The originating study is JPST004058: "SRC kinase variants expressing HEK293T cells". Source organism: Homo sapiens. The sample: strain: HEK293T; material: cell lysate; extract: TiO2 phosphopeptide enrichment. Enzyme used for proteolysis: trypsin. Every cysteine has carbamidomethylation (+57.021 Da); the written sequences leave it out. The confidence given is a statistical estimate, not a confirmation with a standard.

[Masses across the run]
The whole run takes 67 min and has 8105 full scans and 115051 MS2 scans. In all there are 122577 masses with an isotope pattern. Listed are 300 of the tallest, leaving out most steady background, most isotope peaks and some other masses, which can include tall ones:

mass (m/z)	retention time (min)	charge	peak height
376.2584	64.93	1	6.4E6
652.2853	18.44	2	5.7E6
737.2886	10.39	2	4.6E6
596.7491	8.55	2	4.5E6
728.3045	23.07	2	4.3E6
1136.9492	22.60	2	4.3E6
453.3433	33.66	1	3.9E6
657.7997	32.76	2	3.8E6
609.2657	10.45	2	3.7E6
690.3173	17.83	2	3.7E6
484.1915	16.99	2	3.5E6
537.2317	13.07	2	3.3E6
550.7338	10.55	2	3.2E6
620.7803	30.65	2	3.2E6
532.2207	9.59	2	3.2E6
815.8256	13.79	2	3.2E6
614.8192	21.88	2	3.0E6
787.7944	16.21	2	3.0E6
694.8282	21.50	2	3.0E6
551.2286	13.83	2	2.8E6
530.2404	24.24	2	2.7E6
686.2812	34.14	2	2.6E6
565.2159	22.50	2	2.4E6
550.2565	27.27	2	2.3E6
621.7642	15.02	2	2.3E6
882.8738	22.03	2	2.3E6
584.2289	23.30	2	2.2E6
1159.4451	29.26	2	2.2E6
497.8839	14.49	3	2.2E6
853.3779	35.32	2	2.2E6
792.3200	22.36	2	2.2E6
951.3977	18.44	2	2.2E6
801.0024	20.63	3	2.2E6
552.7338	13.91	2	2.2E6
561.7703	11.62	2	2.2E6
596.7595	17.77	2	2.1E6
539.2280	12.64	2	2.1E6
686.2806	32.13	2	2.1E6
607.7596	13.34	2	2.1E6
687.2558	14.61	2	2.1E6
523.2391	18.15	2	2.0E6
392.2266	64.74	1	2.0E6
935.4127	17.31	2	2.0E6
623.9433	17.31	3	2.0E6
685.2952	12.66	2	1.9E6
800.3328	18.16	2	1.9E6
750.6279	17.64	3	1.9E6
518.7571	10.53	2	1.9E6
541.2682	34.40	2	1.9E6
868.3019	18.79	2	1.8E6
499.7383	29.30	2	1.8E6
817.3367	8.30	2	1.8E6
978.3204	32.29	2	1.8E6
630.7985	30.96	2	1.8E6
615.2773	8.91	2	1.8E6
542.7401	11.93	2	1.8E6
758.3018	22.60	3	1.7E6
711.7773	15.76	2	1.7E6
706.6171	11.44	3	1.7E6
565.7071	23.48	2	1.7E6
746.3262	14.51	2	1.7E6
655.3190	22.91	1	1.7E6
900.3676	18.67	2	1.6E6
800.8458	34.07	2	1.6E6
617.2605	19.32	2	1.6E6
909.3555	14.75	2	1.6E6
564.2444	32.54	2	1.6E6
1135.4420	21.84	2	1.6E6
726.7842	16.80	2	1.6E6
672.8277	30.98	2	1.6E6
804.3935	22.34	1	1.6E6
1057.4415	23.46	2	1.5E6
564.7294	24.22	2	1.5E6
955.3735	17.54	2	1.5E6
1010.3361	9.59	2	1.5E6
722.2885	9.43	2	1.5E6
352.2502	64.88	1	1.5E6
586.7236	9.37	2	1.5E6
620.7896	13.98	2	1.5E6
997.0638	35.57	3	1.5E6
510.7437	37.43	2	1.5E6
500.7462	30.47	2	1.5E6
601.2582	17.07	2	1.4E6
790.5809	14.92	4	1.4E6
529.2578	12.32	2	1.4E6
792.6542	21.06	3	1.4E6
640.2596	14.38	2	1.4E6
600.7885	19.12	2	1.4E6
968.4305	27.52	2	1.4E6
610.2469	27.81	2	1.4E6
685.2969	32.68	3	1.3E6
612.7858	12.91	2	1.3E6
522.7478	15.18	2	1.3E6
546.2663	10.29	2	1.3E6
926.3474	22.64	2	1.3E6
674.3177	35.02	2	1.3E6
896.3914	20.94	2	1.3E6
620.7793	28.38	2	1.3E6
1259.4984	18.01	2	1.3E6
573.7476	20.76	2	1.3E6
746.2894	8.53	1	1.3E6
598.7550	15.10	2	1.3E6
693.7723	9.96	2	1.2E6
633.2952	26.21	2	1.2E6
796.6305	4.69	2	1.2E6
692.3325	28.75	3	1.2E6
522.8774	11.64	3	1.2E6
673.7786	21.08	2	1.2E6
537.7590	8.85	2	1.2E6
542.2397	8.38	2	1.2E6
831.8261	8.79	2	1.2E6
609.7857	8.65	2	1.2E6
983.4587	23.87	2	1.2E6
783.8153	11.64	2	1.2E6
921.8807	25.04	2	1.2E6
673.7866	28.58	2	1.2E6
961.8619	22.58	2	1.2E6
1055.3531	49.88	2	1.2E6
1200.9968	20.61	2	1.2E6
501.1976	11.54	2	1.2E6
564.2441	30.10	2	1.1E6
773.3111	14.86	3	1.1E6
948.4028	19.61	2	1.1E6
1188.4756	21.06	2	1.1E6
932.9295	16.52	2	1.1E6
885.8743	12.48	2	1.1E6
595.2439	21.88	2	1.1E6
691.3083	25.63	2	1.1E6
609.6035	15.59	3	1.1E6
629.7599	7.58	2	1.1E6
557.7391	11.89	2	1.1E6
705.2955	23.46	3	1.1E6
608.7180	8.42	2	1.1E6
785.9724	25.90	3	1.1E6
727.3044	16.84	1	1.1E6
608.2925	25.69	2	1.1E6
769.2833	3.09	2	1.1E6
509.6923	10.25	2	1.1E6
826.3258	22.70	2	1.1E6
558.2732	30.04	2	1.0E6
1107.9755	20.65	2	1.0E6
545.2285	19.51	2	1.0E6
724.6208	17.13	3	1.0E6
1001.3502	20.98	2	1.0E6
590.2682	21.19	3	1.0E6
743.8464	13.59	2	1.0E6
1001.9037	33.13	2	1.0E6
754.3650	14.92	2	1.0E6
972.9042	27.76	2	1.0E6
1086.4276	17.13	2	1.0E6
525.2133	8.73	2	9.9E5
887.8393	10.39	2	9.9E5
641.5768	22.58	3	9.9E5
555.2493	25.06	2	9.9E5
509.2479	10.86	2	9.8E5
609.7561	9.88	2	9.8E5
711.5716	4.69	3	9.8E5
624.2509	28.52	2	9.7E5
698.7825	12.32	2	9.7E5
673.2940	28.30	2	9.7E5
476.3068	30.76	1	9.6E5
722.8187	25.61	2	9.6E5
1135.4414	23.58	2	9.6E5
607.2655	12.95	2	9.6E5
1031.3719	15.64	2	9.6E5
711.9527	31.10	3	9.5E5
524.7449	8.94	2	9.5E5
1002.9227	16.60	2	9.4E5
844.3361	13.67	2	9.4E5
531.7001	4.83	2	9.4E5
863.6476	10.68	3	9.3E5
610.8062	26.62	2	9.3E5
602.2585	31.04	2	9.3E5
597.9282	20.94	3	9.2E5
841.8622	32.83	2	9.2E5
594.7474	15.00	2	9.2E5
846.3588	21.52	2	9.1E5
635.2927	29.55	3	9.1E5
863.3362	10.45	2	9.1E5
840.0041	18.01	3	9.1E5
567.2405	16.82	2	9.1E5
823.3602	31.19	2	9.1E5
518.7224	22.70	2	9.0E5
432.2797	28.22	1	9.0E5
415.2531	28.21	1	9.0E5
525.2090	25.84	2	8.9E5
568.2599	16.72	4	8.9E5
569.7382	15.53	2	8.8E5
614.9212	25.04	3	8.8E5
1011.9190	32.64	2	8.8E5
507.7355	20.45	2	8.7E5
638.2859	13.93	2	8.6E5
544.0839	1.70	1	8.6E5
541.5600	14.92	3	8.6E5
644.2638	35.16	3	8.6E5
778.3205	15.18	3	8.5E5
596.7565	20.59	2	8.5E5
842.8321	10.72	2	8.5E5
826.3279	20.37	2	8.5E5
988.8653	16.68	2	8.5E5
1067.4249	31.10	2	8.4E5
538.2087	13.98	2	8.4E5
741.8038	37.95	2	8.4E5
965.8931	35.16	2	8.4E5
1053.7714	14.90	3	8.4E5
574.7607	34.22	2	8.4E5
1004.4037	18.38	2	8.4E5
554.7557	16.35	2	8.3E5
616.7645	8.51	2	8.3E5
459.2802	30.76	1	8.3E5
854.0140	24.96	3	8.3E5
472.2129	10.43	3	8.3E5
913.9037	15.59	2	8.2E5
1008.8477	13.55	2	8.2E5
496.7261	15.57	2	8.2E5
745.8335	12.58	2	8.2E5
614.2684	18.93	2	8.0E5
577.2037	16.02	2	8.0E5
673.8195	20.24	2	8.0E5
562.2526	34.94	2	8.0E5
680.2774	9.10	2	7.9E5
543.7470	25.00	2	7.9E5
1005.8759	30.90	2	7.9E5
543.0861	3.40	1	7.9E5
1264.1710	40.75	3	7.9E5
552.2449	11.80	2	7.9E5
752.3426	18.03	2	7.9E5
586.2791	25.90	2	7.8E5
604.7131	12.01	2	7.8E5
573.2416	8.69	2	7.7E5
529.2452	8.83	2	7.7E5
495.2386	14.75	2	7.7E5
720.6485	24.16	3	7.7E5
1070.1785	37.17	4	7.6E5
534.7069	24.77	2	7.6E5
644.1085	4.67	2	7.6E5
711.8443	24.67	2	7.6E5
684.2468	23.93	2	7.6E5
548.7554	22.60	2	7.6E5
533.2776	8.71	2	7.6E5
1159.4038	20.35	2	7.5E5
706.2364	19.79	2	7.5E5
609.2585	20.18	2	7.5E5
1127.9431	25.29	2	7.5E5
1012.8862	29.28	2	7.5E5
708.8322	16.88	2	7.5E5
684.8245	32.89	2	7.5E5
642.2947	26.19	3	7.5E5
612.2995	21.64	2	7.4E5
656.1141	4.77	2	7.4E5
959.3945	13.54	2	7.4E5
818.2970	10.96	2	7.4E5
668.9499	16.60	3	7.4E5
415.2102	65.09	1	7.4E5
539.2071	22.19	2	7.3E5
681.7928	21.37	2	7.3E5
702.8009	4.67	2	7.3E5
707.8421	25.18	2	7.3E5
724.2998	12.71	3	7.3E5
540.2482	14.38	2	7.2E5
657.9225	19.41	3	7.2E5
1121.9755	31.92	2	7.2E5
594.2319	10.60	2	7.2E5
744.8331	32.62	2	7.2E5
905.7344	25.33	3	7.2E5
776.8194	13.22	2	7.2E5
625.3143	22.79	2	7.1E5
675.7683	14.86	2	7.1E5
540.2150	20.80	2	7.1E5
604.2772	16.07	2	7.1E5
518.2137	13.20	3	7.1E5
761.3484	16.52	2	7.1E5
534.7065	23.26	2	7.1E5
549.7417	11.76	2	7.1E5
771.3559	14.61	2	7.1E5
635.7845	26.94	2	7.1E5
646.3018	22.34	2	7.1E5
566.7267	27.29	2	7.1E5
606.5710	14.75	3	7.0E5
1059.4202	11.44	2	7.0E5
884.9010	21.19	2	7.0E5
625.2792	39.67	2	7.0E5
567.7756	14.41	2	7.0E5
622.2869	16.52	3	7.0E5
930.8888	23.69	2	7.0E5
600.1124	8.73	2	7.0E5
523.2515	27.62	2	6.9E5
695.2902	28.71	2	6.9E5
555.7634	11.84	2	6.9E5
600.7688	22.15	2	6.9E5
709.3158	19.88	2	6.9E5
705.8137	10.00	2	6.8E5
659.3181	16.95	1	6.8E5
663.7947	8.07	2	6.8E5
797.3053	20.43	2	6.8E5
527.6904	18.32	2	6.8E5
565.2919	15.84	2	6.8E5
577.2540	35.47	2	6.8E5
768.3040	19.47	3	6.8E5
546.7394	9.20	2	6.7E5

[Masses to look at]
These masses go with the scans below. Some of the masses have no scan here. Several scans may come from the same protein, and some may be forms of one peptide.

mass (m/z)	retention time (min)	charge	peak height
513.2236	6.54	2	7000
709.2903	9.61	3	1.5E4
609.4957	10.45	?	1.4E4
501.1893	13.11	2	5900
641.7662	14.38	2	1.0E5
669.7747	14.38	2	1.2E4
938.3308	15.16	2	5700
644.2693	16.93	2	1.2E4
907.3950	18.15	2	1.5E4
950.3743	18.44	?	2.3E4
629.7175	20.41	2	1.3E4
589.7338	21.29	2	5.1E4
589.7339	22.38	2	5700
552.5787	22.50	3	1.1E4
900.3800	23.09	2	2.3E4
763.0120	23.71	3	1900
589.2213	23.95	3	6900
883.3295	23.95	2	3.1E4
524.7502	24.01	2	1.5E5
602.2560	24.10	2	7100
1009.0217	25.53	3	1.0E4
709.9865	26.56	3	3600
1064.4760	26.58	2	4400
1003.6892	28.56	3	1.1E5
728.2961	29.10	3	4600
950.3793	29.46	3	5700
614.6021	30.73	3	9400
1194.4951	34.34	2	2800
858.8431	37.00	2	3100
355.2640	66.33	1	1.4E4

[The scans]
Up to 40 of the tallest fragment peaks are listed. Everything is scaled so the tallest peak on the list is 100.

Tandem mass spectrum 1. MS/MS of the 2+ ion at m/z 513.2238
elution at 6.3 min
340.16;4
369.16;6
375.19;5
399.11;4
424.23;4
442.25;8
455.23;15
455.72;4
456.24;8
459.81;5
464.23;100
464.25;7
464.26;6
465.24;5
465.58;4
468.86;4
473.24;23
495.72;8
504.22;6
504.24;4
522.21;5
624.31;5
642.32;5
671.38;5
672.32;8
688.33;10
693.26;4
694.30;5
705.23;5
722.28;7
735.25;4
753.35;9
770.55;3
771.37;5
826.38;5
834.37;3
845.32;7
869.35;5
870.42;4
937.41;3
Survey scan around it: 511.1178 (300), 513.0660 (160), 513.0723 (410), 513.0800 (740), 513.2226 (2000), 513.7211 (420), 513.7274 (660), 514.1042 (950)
Possible peptides:
* RT[Phospho]PSEAER [0.85]
* RTPS[Phospho]EAER [0.15]
Same sequence; the site is what is uncertain.
Protein: Numb-like protein (NUMBL, Q9Y6R0)
Matched peaks, assuming the first: y3 375.19, y4 504.24, y6 688.33, y7 869.35, b4 522.21, b6 722.28, y7-98 771.37, b4-98 424.23, b6-98 624.31, b7-98 753.35, precursor-98^2 464.23, precursor-18^2 504.22

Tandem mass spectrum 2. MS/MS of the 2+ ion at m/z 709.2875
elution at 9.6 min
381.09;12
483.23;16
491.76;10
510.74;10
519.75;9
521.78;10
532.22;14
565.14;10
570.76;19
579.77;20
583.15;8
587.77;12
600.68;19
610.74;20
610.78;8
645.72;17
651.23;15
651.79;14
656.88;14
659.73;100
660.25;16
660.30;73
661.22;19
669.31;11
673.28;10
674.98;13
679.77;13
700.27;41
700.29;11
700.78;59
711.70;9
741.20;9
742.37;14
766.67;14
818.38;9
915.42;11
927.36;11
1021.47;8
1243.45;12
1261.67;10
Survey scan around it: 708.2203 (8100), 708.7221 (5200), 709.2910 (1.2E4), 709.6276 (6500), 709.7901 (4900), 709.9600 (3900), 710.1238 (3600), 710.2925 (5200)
Possible peptides:
* Y[Phospho]HSDFNRQDR [0.90]
Protein: Scaffold attachment factor B1 (SAFB, Q15424)
Matched peaks: y9^2 587.77, b2 381.09, b4 583.15, b9 1243.45, y6-17 818.38, b4-18 565.14, precursor-98^2 660.30, precursor-18^2 700.29, precursor-17^2 700.78

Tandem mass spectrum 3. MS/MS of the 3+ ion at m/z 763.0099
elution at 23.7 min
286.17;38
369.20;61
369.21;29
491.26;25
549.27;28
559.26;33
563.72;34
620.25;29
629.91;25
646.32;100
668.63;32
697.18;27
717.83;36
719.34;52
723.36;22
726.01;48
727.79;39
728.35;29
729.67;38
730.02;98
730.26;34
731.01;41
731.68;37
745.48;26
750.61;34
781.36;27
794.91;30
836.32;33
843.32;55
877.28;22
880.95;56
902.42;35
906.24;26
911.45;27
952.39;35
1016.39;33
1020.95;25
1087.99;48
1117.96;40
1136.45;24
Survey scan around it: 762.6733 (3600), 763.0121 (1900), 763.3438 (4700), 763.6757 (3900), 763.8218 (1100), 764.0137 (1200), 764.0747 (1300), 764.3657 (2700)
Possible peptides: unassigned

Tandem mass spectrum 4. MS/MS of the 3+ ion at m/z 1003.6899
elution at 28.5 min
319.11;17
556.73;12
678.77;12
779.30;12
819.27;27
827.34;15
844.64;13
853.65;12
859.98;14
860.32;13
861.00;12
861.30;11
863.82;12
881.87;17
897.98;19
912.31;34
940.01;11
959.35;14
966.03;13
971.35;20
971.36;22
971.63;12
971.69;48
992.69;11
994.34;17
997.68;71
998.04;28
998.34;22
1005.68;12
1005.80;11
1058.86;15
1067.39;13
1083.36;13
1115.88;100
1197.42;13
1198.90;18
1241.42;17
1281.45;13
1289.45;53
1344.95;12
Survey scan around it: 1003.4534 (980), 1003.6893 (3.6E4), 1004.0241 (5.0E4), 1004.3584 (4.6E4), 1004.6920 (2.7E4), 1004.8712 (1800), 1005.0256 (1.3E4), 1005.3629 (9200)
Possible peptides:
* EGMNPSYDEYADS[Phospho]DEDQHDAY[Phospho]LER [0.35]
* EGMNPSYDEY[Phospho]ADSDEDQHDAY[Phospho]LER [0.15]
* EGMNPSY[Phospho]DEYADSDEDQHDAY[Phospho]LER [0.05]
* something unlisted [0.45]
Same sequence; the site is what is uncertain.
Protein: FACT complex subunit SSRP1 (SSRP1, Q08945), if the peptide is right
Matched peaks, assuming the first: y12^2 819.27, y14^2 912.31, y17^2 1115.88, y18^2 1197.42, y20^2 1289.45, y21^3 897.98, b7 779.30, b22-17^2 1344.95, precursor-18^3 997.68

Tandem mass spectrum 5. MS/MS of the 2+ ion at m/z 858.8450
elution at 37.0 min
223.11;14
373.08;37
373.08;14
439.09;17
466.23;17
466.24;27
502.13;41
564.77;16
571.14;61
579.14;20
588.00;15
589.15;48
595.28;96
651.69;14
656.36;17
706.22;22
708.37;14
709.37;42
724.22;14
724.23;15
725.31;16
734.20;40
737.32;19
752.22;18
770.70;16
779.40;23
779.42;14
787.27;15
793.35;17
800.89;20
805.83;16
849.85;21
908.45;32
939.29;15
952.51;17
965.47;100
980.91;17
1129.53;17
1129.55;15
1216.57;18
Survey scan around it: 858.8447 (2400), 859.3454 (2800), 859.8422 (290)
Possible peptides:
* Y[Phospho]EESYGEALEGFSR [0.99]
Protein: Tetratricopeptide repeat protein 5 (TTC5, Q8N0Z6)
Matched peaks: y4 466.24, y5 595.28, y6 708.37, y7 779.40, y8 908.45, y9 965.47, y10^2 564.77, y13^2 737.32, b2 373.08, b3 502.13, b4 589.15, b5 752.22, b4-18 571.14, b5-18 734.20, a5 724.22, precursor-18^2 849.85

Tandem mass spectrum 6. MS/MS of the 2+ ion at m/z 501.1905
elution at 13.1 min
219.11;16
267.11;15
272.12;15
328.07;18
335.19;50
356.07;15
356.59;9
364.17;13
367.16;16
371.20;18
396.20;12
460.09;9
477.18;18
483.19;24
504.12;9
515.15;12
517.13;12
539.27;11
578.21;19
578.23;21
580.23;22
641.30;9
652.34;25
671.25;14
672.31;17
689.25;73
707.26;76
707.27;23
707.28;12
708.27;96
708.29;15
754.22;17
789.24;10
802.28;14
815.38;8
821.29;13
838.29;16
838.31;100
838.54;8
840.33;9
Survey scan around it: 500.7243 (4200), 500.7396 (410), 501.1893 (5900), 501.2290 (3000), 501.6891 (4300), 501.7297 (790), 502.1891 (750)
Possible peptides:
* YMEY[Phospho]STK [0.98]
Protein: Diacylglycerol kinase alpha (DGKA, P23743)
Matched peaks: y3 335.19, y4 578.23, y5 707.26, y6 838.31, b5 754.22, y5-18 689.25, y6-17 821.29, a2 267.11, int. MEY[Phospho] 504.12

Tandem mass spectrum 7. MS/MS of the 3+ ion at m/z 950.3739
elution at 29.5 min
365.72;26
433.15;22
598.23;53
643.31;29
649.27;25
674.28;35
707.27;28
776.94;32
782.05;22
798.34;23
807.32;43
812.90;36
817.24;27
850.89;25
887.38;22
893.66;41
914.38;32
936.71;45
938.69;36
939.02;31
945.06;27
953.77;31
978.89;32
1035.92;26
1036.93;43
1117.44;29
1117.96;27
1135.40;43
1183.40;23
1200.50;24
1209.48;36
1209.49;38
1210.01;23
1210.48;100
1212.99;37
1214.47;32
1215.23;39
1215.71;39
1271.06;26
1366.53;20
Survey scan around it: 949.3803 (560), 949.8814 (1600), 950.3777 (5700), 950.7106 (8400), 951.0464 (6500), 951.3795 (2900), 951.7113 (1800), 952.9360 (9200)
Possible peptides:
* EGMNPSYDEYADSDEDQHDAYLER [0.60]
* something unlisted [0.40]
Protein: FACT complex subunit SSRP1 (SSRP1, Q08945), if the peptide is right
Matched peaks: y17^2 1035.92, y18^2 1117.44, y20^2 1209.48, b20^2 1135.40, y20-18^2 1200.50, b6-18 598.23

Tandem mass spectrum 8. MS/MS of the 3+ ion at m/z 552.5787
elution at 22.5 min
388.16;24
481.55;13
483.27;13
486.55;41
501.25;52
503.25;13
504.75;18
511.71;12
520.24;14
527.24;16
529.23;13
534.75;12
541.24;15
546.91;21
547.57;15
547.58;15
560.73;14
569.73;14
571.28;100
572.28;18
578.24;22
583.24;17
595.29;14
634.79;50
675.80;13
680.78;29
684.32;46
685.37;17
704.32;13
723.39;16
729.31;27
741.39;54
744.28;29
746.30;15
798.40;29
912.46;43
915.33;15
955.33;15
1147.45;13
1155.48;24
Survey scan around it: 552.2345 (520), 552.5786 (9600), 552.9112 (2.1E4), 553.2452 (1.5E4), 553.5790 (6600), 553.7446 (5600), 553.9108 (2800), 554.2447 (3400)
Possible peptides:
* CQVIY[Phospho]NGGITGHEK [0.99]
Protein: Arsenite methyltransferase (AS3MT, Q9HBK9)
Matched peaks: y5 571.28, y7 741.39, y8 798.40, y9 912.46, y10 1155.48, y10^2 578.24, y11^2 634.79, y12^2 684.32, b3 388.16, b4 501.25, b5 744.28, b7 915.33, y7-18 723.39, y10-17^2 569.73, y12-17^2 675.80, b8-17 955.33, b13-18^2 746.30, precursor-17^3 546.91

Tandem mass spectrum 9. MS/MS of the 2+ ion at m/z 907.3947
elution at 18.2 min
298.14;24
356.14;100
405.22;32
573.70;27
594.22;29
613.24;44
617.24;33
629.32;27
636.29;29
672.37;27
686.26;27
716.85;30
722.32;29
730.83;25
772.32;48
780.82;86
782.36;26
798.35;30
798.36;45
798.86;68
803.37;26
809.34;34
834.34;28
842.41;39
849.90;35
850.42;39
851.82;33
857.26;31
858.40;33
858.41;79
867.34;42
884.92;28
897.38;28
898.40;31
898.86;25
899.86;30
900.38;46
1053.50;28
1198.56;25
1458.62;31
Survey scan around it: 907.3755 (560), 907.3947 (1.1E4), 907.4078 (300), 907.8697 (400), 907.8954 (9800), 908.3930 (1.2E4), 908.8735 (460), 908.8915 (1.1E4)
Possible peptides:
* MSHSSSGSAS[Phospho]LSQVSPGK [0.40]
* MSHSSSGSASLSQVS[Phospho]PGK [0.20]
* MSHSSSGSASLS[Phospho]QVSPGK [0.15]
* MSHSSSGS[Phospho]ASLSQVSPGK [0.10]
* something unlisted [0.15]
Same sequence; the site is what is uncertain.
Protein: Transcription factor SPT20 homolog (SUPT20H, Q8NEM7)
Matched peaks, assuming the first: y10 1053.50, y15 1458.62, y16^2 798.35, b3 356.14, b6 617.24, b17^2 834.34, precursor-98^2 858.41, precursor-18^2 898.40

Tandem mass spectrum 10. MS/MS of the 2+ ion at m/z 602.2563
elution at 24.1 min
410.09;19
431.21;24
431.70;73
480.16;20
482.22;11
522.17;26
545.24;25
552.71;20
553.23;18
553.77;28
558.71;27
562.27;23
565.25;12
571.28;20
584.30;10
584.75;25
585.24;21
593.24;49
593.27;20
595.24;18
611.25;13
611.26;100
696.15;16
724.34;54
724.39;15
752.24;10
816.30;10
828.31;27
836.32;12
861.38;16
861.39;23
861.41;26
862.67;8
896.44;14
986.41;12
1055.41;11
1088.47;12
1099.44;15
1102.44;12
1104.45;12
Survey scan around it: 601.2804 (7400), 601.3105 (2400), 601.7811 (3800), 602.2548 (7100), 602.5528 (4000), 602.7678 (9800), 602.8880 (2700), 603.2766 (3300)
Possible peptides:
* VY[Phospho]HIECFR [0.99]
Protein: Insulin gene enhancer protein ISL-2 (ISL2, Q96A47) (or a close relative)
Matched peaks: y3 482.22, y4 611.26, y5 724.34, y6 861.41, y6^2 431.21, y7 1104.45, y7^2 552.71, b3 480.16, b4 593.24, a4 565.25

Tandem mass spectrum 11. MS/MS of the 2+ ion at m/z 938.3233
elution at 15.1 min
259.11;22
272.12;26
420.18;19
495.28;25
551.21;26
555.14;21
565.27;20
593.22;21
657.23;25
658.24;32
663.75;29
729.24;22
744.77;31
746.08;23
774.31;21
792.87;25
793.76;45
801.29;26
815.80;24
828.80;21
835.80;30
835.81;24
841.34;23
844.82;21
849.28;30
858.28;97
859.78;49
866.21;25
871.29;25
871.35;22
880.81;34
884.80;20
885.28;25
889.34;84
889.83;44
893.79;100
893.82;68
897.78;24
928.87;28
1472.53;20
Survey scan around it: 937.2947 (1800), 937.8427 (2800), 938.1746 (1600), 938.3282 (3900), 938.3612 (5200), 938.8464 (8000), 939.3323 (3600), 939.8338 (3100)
Possible peptides:
* QYHESEEES[Phospho]EEEEAA [0.50]
* QYHES[Phospho]EEESEEEEAA [0.35]
Same sequence; the site is what is uncertain.
Protein: Probable RNA-binding protein EIF1AD (EIF1AD, Q8N9N8)
Matched peaks, assuming the first: b6 774.31, b11^2 729.24, b12^2 793.76, b13^2 858.28, b14^2 893.79, y3-18 272.12, b9-98^2 551.21, b12-98^2 744.77, b13-18^2 849.28, b14-98^2 844.82, b14-18^2 884.80, b14-17^2 885.28, precursor-98^2 889.34

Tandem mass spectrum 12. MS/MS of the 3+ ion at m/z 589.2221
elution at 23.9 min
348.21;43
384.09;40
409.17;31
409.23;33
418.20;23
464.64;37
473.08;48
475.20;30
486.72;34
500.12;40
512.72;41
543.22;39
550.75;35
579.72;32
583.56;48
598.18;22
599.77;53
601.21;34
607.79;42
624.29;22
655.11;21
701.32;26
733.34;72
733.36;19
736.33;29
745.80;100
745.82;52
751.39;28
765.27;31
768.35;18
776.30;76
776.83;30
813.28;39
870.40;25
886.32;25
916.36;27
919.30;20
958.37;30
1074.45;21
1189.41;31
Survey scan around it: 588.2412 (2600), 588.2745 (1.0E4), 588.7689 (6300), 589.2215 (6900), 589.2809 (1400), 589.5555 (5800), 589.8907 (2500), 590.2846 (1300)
Possible peptides:
* DCY[Phospho]FETHSVEDAGR [0.90]
Protein: Tetratricopeptide repeat protein 5 (TTC5, Q8N0Z6)
Matched peaks: y4 418.20, y7 733.34, y8 870.40, y10^2 550.75, y11^2 624.29, y12^2 745.80, b9-18^2 601.21

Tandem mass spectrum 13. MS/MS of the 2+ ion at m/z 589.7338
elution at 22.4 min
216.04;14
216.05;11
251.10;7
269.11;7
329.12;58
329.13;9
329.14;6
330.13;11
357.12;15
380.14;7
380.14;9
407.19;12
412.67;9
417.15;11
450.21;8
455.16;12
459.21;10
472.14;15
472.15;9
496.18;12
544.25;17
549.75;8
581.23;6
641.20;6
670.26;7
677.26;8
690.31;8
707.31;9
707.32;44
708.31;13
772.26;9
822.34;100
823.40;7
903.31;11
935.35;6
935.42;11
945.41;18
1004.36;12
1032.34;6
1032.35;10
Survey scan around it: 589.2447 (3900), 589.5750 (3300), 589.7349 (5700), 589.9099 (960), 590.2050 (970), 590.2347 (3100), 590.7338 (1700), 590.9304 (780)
Possible peptides:
* Y[Phospho]LDYHMEK [0.99]
Protein: Arsenite methyltransferase (AS3MT, Q9HBK9)
Matched peaks: y3 407.19, y4 544.25, y5 707.32, y6 822.34, y7 935.42, b2 357.12, b3 472.14, b5 772.26, b6 903.31, b7 1032.35, y7-18^2 459.21, a1 216.04, a2 329.12, a7 1004.36, int. HM 269.11

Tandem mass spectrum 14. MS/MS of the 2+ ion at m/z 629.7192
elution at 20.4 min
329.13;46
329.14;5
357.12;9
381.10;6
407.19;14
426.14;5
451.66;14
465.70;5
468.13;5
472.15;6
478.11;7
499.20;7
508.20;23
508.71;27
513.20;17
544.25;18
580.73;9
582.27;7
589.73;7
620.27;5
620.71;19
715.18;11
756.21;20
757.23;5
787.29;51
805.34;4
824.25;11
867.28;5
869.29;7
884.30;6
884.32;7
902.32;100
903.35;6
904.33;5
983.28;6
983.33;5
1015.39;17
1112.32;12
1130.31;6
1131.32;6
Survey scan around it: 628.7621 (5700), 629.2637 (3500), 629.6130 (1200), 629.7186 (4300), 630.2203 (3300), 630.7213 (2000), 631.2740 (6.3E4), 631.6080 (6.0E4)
Compared with scan 13, this peptide measures about 79.97 Da heavier. The peaks in common include scan 13's b2, b3, y3 and y4. Shifted by that mass: scan 13's b6 to 983.28, b7 to 1112.32, y5 to 787.29, y6 to 902.32, y7 to 1015.39.
Possible peptides:
* Y[Phospho]LDY[Phospho]HMEK [0.99]
Protein: Arsenite methyltransferase (AS3MT, Q9HBK9)
Matched peaks: y3 407.19, y4 544.25, y5 787.29, y6 902.32, y6^2 451.66, y7 1015.39, y7^2 508.20, b2 357.12, b3 472.15, b4 715.18, b6 983.28, b7 1112.32, y6-18 884.30, y7-18^2 499.20, a2 329.13, precursor-98^2 580.73, precursor-18^2 620.71, int. Y[Phospho]H 381.10, y7^2+i 508.71

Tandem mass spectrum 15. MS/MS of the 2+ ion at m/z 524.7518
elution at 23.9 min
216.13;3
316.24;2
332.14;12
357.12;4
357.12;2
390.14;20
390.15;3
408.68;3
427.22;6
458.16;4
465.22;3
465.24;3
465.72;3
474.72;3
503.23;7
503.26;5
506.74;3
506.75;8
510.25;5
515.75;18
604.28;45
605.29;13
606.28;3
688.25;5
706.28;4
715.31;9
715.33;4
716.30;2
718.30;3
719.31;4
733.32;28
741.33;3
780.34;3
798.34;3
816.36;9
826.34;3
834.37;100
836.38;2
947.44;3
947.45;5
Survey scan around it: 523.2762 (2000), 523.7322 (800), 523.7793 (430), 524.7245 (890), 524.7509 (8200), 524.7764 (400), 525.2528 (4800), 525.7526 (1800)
Possible peptides:
* TLTETIY[Phospho]K [0.99]
Protein: 7SK snRNA methylphosphate capping enzyme (MEPCE, Q7L2J0)
Matched peaks: y2 390.15, y3 503.23, y4 604.28, y5 733.32, y6 834.37, y7 947.45, y5-18 715.31, y5-17 716.30, y6-18 816.36, y6-18^2 408.68, y7-18^2 465.22, y7-17^2 465.72, b4-18 427.22, precursor-18^2 515.75, int. TET 332.14, int. IY[Phospho] 357.12

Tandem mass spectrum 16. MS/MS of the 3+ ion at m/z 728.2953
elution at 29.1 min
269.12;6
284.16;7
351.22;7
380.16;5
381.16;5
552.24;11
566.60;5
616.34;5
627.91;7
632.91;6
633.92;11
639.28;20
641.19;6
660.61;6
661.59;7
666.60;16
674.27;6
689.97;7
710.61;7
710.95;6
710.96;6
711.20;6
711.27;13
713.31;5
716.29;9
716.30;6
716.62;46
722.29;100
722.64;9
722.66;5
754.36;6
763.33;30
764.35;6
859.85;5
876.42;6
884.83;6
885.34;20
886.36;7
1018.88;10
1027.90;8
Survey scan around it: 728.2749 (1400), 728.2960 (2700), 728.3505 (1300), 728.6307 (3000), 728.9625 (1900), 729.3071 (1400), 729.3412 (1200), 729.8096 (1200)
Possible peptides:
* QGTQY[Phospho]TFSSIEREEY[Phospho]GK [0.75]
* something unlisted [0.25]
Protein: FACT complex subunit SSRP1 (SSRP1, Q08945), if the peptide is right
Matched peaks: y8^2 552.24, y10^2 639.28, y12^2 763.33, y13^2 884.83, y14^3 632.91, y15^3 666.60, y16^2 1027.90, b16^2 1018.88, b3-18 269.12, b5-17 641.19, b14-18^2 859.85, precursor-18^3 722.29

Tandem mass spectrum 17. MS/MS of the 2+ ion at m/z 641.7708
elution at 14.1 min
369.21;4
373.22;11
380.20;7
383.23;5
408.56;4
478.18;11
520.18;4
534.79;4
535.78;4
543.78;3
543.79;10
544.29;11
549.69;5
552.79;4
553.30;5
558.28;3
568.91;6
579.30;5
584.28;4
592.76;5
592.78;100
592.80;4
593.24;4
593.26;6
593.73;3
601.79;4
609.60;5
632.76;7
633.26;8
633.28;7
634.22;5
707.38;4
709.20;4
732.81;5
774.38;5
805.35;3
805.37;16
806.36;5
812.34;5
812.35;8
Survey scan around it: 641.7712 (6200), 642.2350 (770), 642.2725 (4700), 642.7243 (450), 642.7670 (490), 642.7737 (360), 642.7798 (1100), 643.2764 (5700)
Possible peptides:
* RGPS[Phospho]PPAS[Phospho]PTR [0.60]
* something unlisted [0.40]
Protein: Serine/threonine-protein kinase N3 (PKN3, Q6P5Z2), if the peptide is right
Matched peaks: y3 373.22, y7 805.37, b4 478.18, y5-18 593.24, y7-98 707.38, b4-98 380.20, b8-98 812.35, precursor-98^2 592.78, precursor-18^2 632.76, precursor-17^2 633.26

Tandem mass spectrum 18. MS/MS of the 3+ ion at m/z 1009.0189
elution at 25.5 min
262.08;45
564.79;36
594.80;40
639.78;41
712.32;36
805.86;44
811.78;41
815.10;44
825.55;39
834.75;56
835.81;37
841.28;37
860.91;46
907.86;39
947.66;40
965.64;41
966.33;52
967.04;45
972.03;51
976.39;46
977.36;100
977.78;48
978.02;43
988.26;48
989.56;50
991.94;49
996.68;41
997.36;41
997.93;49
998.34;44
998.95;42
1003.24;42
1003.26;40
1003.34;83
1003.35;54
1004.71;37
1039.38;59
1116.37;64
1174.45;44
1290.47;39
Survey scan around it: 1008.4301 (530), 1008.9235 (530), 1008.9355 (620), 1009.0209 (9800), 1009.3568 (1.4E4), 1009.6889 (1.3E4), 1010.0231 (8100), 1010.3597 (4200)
Possible peptides:
* EGM[Oxidation]NPSY[Phospho]DEYADSDEDQHDAY[Phospho]LER [0.20]
* EGM[Oxidation]NPSY[Phospho]DEY[Phospho]ADSDEDQHDAYLER [0.15]
* EGM[Oxidation]NPSYDEY[Phospho]ADSDEDQHDAY[Phospho]LER [0.15]
* something unlisted [0.50]
Same sequence; the site is what is uncertain.
Protein: FACT complex subunit SSRP1 (SSRP1, Q08945), if the peptide is right
Matched peaks, assuming the first: precursor-17^3 1003.34

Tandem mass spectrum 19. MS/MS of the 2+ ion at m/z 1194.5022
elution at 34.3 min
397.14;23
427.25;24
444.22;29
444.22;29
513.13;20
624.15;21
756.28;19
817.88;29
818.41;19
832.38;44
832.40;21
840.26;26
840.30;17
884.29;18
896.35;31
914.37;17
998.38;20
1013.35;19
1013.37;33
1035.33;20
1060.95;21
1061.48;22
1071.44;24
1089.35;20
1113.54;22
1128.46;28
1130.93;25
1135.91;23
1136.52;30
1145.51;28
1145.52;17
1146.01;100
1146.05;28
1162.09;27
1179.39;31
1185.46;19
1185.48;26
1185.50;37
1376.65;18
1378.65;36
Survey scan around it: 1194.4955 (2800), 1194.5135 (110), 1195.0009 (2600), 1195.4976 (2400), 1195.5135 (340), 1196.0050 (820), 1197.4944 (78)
Possible peptides:
* EES[Phospho]SELEQPFAQDTSSVGPDR [0.60]
* EESS[Phospho]ELEQPFAQDTSSVGPDR [0.30]
Same sequence; the site is what is uncertain.
Protein: Scaffold attachment factor B1 (SAFB, Q15424) (or a close relative)
Matched peaks, assuming the first: y4 444.22, y8 818.41, y10 1061.48, y13 1376.65, b7 884.29, b5-18 624.15, b8-98 914.37, precursor-98^2 1145.51, precursor-18^2 1185.50

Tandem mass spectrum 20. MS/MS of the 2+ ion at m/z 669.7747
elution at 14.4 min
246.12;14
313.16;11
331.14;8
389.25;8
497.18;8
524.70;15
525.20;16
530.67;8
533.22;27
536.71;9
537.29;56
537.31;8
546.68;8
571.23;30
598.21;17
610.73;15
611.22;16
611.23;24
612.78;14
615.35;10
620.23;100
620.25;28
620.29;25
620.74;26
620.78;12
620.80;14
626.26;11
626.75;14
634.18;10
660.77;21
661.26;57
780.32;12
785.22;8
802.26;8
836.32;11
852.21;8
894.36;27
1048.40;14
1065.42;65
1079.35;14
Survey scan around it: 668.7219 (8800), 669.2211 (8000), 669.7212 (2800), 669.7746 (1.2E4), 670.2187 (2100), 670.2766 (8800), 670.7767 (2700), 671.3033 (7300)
Possible peptides:
* SWGNNY[Phospho]PQHR [0.99]
Protein: RNA guanine-N7 methyltransferase activating subunit (RAMAC, Q9BTL3) (or a close relative)
Matched peaks: y4 537.29, y5 780.32, y6 894.36, y8 1065.42, y8^2 533.22, y9^2 626.26, b3 331.14, b6 802.26, y8-17 1048.40, y8-17^2 524.70, b6-17 785.22, a2 246.12, precursor-98^2 620.78, precursor-18^2 660.77, precursor-17^2 661.26, y8-17^2+i 525.20, y9^2+i 626.75

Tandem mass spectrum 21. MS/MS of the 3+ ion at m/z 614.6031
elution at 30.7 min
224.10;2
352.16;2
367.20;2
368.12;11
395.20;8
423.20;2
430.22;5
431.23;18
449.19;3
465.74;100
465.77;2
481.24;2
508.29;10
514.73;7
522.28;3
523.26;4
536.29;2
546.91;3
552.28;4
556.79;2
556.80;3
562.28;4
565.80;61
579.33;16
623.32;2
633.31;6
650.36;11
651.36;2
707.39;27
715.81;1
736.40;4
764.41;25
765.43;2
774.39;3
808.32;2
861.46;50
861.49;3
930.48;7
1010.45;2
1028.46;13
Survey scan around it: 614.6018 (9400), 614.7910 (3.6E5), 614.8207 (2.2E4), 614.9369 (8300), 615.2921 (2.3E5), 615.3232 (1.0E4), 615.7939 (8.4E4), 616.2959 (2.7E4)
Possible peptides:
* DAPQPY[Phospho]ELNTAINCR [0.55]
* DAPQPYELNT[Phospho]AINCR [0.35]
Same sequence; the site is what is uncertain.
Protein: 7SK snRNA methylphosphate capping enzyme (MEPCE, Q7L2J0)
Matched peaks, assuming the first: y3 449.19, y4 562.28, y5 633.31, y11^2 715.81

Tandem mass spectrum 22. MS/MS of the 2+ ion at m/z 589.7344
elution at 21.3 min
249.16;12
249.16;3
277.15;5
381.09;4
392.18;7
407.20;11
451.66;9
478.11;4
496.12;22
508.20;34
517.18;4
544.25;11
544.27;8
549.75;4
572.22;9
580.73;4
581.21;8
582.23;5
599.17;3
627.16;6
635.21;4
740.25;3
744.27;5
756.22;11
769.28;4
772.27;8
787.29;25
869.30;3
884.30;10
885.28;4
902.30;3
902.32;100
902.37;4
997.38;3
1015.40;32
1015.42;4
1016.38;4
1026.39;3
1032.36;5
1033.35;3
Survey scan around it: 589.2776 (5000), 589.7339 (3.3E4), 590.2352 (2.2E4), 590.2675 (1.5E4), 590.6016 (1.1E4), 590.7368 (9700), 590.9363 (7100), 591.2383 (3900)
The same precursor as scan 13. A modification may sit on another residue here, which would move the fragments between the two sites. Shared peaks include scan 13's b5, b7, y3 and y4.
Possible peptides:
* YLDY[Phospho]HMEK [0.99]
Protein: Arsenite methyltransferase (AS3MT, Q9HBK9)
Matched peaks: y3 407.20, y4 544.25, y5 787.29, y6 902.32, y6^2 451.66, y7 1015.40, y7^2 508.20, b2 277.15, b3 392.18, b4 635.21, b5 772.27, b7 1032.36, y5-18 769.28, y6-18 884.30, y7-18 997.38, a2 249.16, a5 744.27, precursor-18^2 580.73, precursor-17^2 581.21, int. DY[Phospho]H 496.12, int. DY[Phospho]HM 627.16

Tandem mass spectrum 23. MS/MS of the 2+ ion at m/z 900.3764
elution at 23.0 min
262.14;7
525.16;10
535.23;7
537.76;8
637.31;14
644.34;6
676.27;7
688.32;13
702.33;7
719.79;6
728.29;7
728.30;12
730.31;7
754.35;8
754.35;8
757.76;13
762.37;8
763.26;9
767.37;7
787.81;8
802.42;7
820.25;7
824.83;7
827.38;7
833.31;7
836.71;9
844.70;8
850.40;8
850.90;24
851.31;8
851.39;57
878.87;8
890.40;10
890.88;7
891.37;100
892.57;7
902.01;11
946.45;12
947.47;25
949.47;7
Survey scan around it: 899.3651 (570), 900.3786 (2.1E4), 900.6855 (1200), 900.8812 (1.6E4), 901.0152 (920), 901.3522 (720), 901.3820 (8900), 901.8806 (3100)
Possible peptides: no reliable match

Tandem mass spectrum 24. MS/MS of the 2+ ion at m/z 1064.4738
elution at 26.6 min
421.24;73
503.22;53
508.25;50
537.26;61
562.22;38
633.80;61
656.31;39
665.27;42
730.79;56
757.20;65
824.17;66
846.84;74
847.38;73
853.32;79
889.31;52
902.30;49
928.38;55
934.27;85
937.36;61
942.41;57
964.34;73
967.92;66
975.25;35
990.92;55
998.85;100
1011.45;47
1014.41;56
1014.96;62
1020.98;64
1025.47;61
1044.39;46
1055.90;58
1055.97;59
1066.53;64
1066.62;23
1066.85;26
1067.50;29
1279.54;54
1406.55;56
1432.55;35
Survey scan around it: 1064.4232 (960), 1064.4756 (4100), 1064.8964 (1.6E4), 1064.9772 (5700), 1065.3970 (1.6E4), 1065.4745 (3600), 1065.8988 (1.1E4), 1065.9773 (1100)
Possible peptides:
* LHEQLTESEQAAQCY[Phospho]IK [0.90]
Protein: Cell division cycle protein 23 homolog (CDC23, Q9UJX2)
Matched peaks: y3 503.22, y11 1406.55, b4 508.25, b9 1067.50, b11^2 633.80, precursor-17^2 1055.97

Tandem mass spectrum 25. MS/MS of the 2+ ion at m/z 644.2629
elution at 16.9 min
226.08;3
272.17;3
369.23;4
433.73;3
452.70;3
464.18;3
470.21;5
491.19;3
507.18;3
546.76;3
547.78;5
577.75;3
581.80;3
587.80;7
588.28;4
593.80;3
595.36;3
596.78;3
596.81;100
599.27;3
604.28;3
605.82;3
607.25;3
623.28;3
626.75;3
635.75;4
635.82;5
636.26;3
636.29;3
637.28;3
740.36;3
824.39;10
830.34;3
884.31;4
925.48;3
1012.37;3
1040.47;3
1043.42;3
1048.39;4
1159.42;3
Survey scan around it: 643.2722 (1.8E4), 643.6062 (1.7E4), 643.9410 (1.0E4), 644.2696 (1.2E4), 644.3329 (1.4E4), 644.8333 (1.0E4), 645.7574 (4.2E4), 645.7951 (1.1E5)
Possible peptides:
* KFQY[Phospho]GNYCK [0.85]
* something unlisted [0.15]
Protein: 7SK snRNA methylphosphate capping enzyme (MEPCE, Q7L2J0)
Matched peaks: y3 470.21, y6 884.31, y7 1012.37, y8 1159.42, b7^2 491.19, precursor-17^2 635.75

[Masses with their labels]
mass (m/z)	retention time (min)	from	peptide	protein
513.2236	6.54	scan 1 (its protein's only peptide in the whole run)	RT[Phospho]PSEAER (site uncertain)	NUMBL (rests on one peptide)
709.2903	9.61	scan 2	Y[Phospho]HSDFNRQDR	SAFB
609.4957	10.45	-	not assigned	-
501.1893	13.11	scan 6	YMEY[Phospho]STK	DGKA
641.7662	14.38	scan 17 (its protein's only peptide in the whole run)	RGPS[Phospho]PPAS[Phospho]PTR (uncertain)	PKN3, if the peptide is right (rests on one peptide)
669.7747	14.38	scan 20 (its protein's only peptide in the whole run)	SWGNNY[Phospho]PQHR	RAMAC (or a close relative) (rests on one peptide)
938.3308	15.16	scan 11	QYHESEEES[Phospho]EEEEAA (site uncertain)	EIF1AD
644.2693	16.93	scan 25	KFQY[Phospho]GNYCK	MEPCE
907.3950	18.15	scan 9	MSHSSSGSAS[Phospho]LSQVSPGK (site uncertain)	SUPT20H
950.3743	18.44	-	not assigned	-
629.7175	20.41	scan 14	Y[Phospho]LDY[Phospho]HMEK	AS3MT
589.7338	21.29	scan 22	YLDY[Phospho]HMEK	AS3MT
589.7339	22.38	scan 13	Y[Phospho]LDYHMEK	AS3MT
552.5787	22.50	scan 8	CQVIY[Phospho]NGGITGHEK	AS3MT
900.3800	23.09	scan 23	not assigned	-
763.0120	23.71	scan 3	not assigned	-
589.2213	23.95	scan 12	DCY[Phospho]FETHSVEDAGR	TTC5
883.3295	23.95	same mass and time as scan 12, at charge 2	DCY[Phospho]FETHSVEDAGR	TTC5
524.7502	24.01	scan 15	TLTETIY[Phospho]K	MEPCE
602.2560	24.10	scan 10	VY[Phospho]HIECFR	ISL2 (or a close relative)
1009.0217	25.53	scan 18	EGM[Oxidation]NPSY[Phospho]DEYADSDEDQHDAY[Phospho]LER (only a guess)	SSRP1, if the peptide is right
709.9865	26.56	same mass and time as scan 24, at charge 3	LHEQLTESEQAAQCY[Phospho]IK	CDC23
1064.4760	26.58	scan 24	LHEQLTESEQAAQCY[Phospho]IK	CDC23
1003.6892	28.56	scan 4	EGMNPSYDEYADS[Phospho]DEDQHDAY[Phospho]LER (only a guess)	SSRP1, if the peptide is right
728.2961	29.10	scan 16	QGTQY[Phospho]TFSSIEREEY[Phospho]GK (uncertain)	SSRP1, if the peptide is right
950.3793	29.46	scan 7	EGMNPSYDEYADSDEDQHDAYLER (uncertain)	SSRP1, if the peptide is right
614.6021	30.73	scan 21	DAPQPY[Phospho]ELNTAINCR (site uncertain)	MEPCE
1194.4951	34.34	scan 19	EES[Phospho]SELEQPFAQDTSSVGPDR (site uncertain)	SAFB (or a close relative)
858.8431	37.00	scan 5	Y[Phospho]EESYGEALEGFSR	TTC5
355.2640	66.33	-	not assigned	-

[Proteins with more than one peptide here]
- Scans 2 and 19: 2 peptides of Scaffold attachment factor B1 (SAFB, Q15424). These scans cover residues 232-252 and 736-745 of its 915 residues. 1 of the peptides could also come from a close relative.
- Scans 5 and 12: 2 peptides of Tetratricopeptide repeat protein 5 (TTC5, Q8N0Z6). These scans cover residues 28-41 and 236-249 of its 440 residues.
- Scans 8, 13, 14 and 22: 2 peptides of Arsenite methyltransferase (AS3MT, Q9HBK9). These scans cover residues 114-121 and 271-284 of its 375 residues.
- Scans 15, 21 and 25: 3 peptides of 7SK snRNA methylphosphate capping enzyme (MEPCE, Q7L2J0). These scans cover residues 311-325, 412-420 and 628-635 of its 689 residues.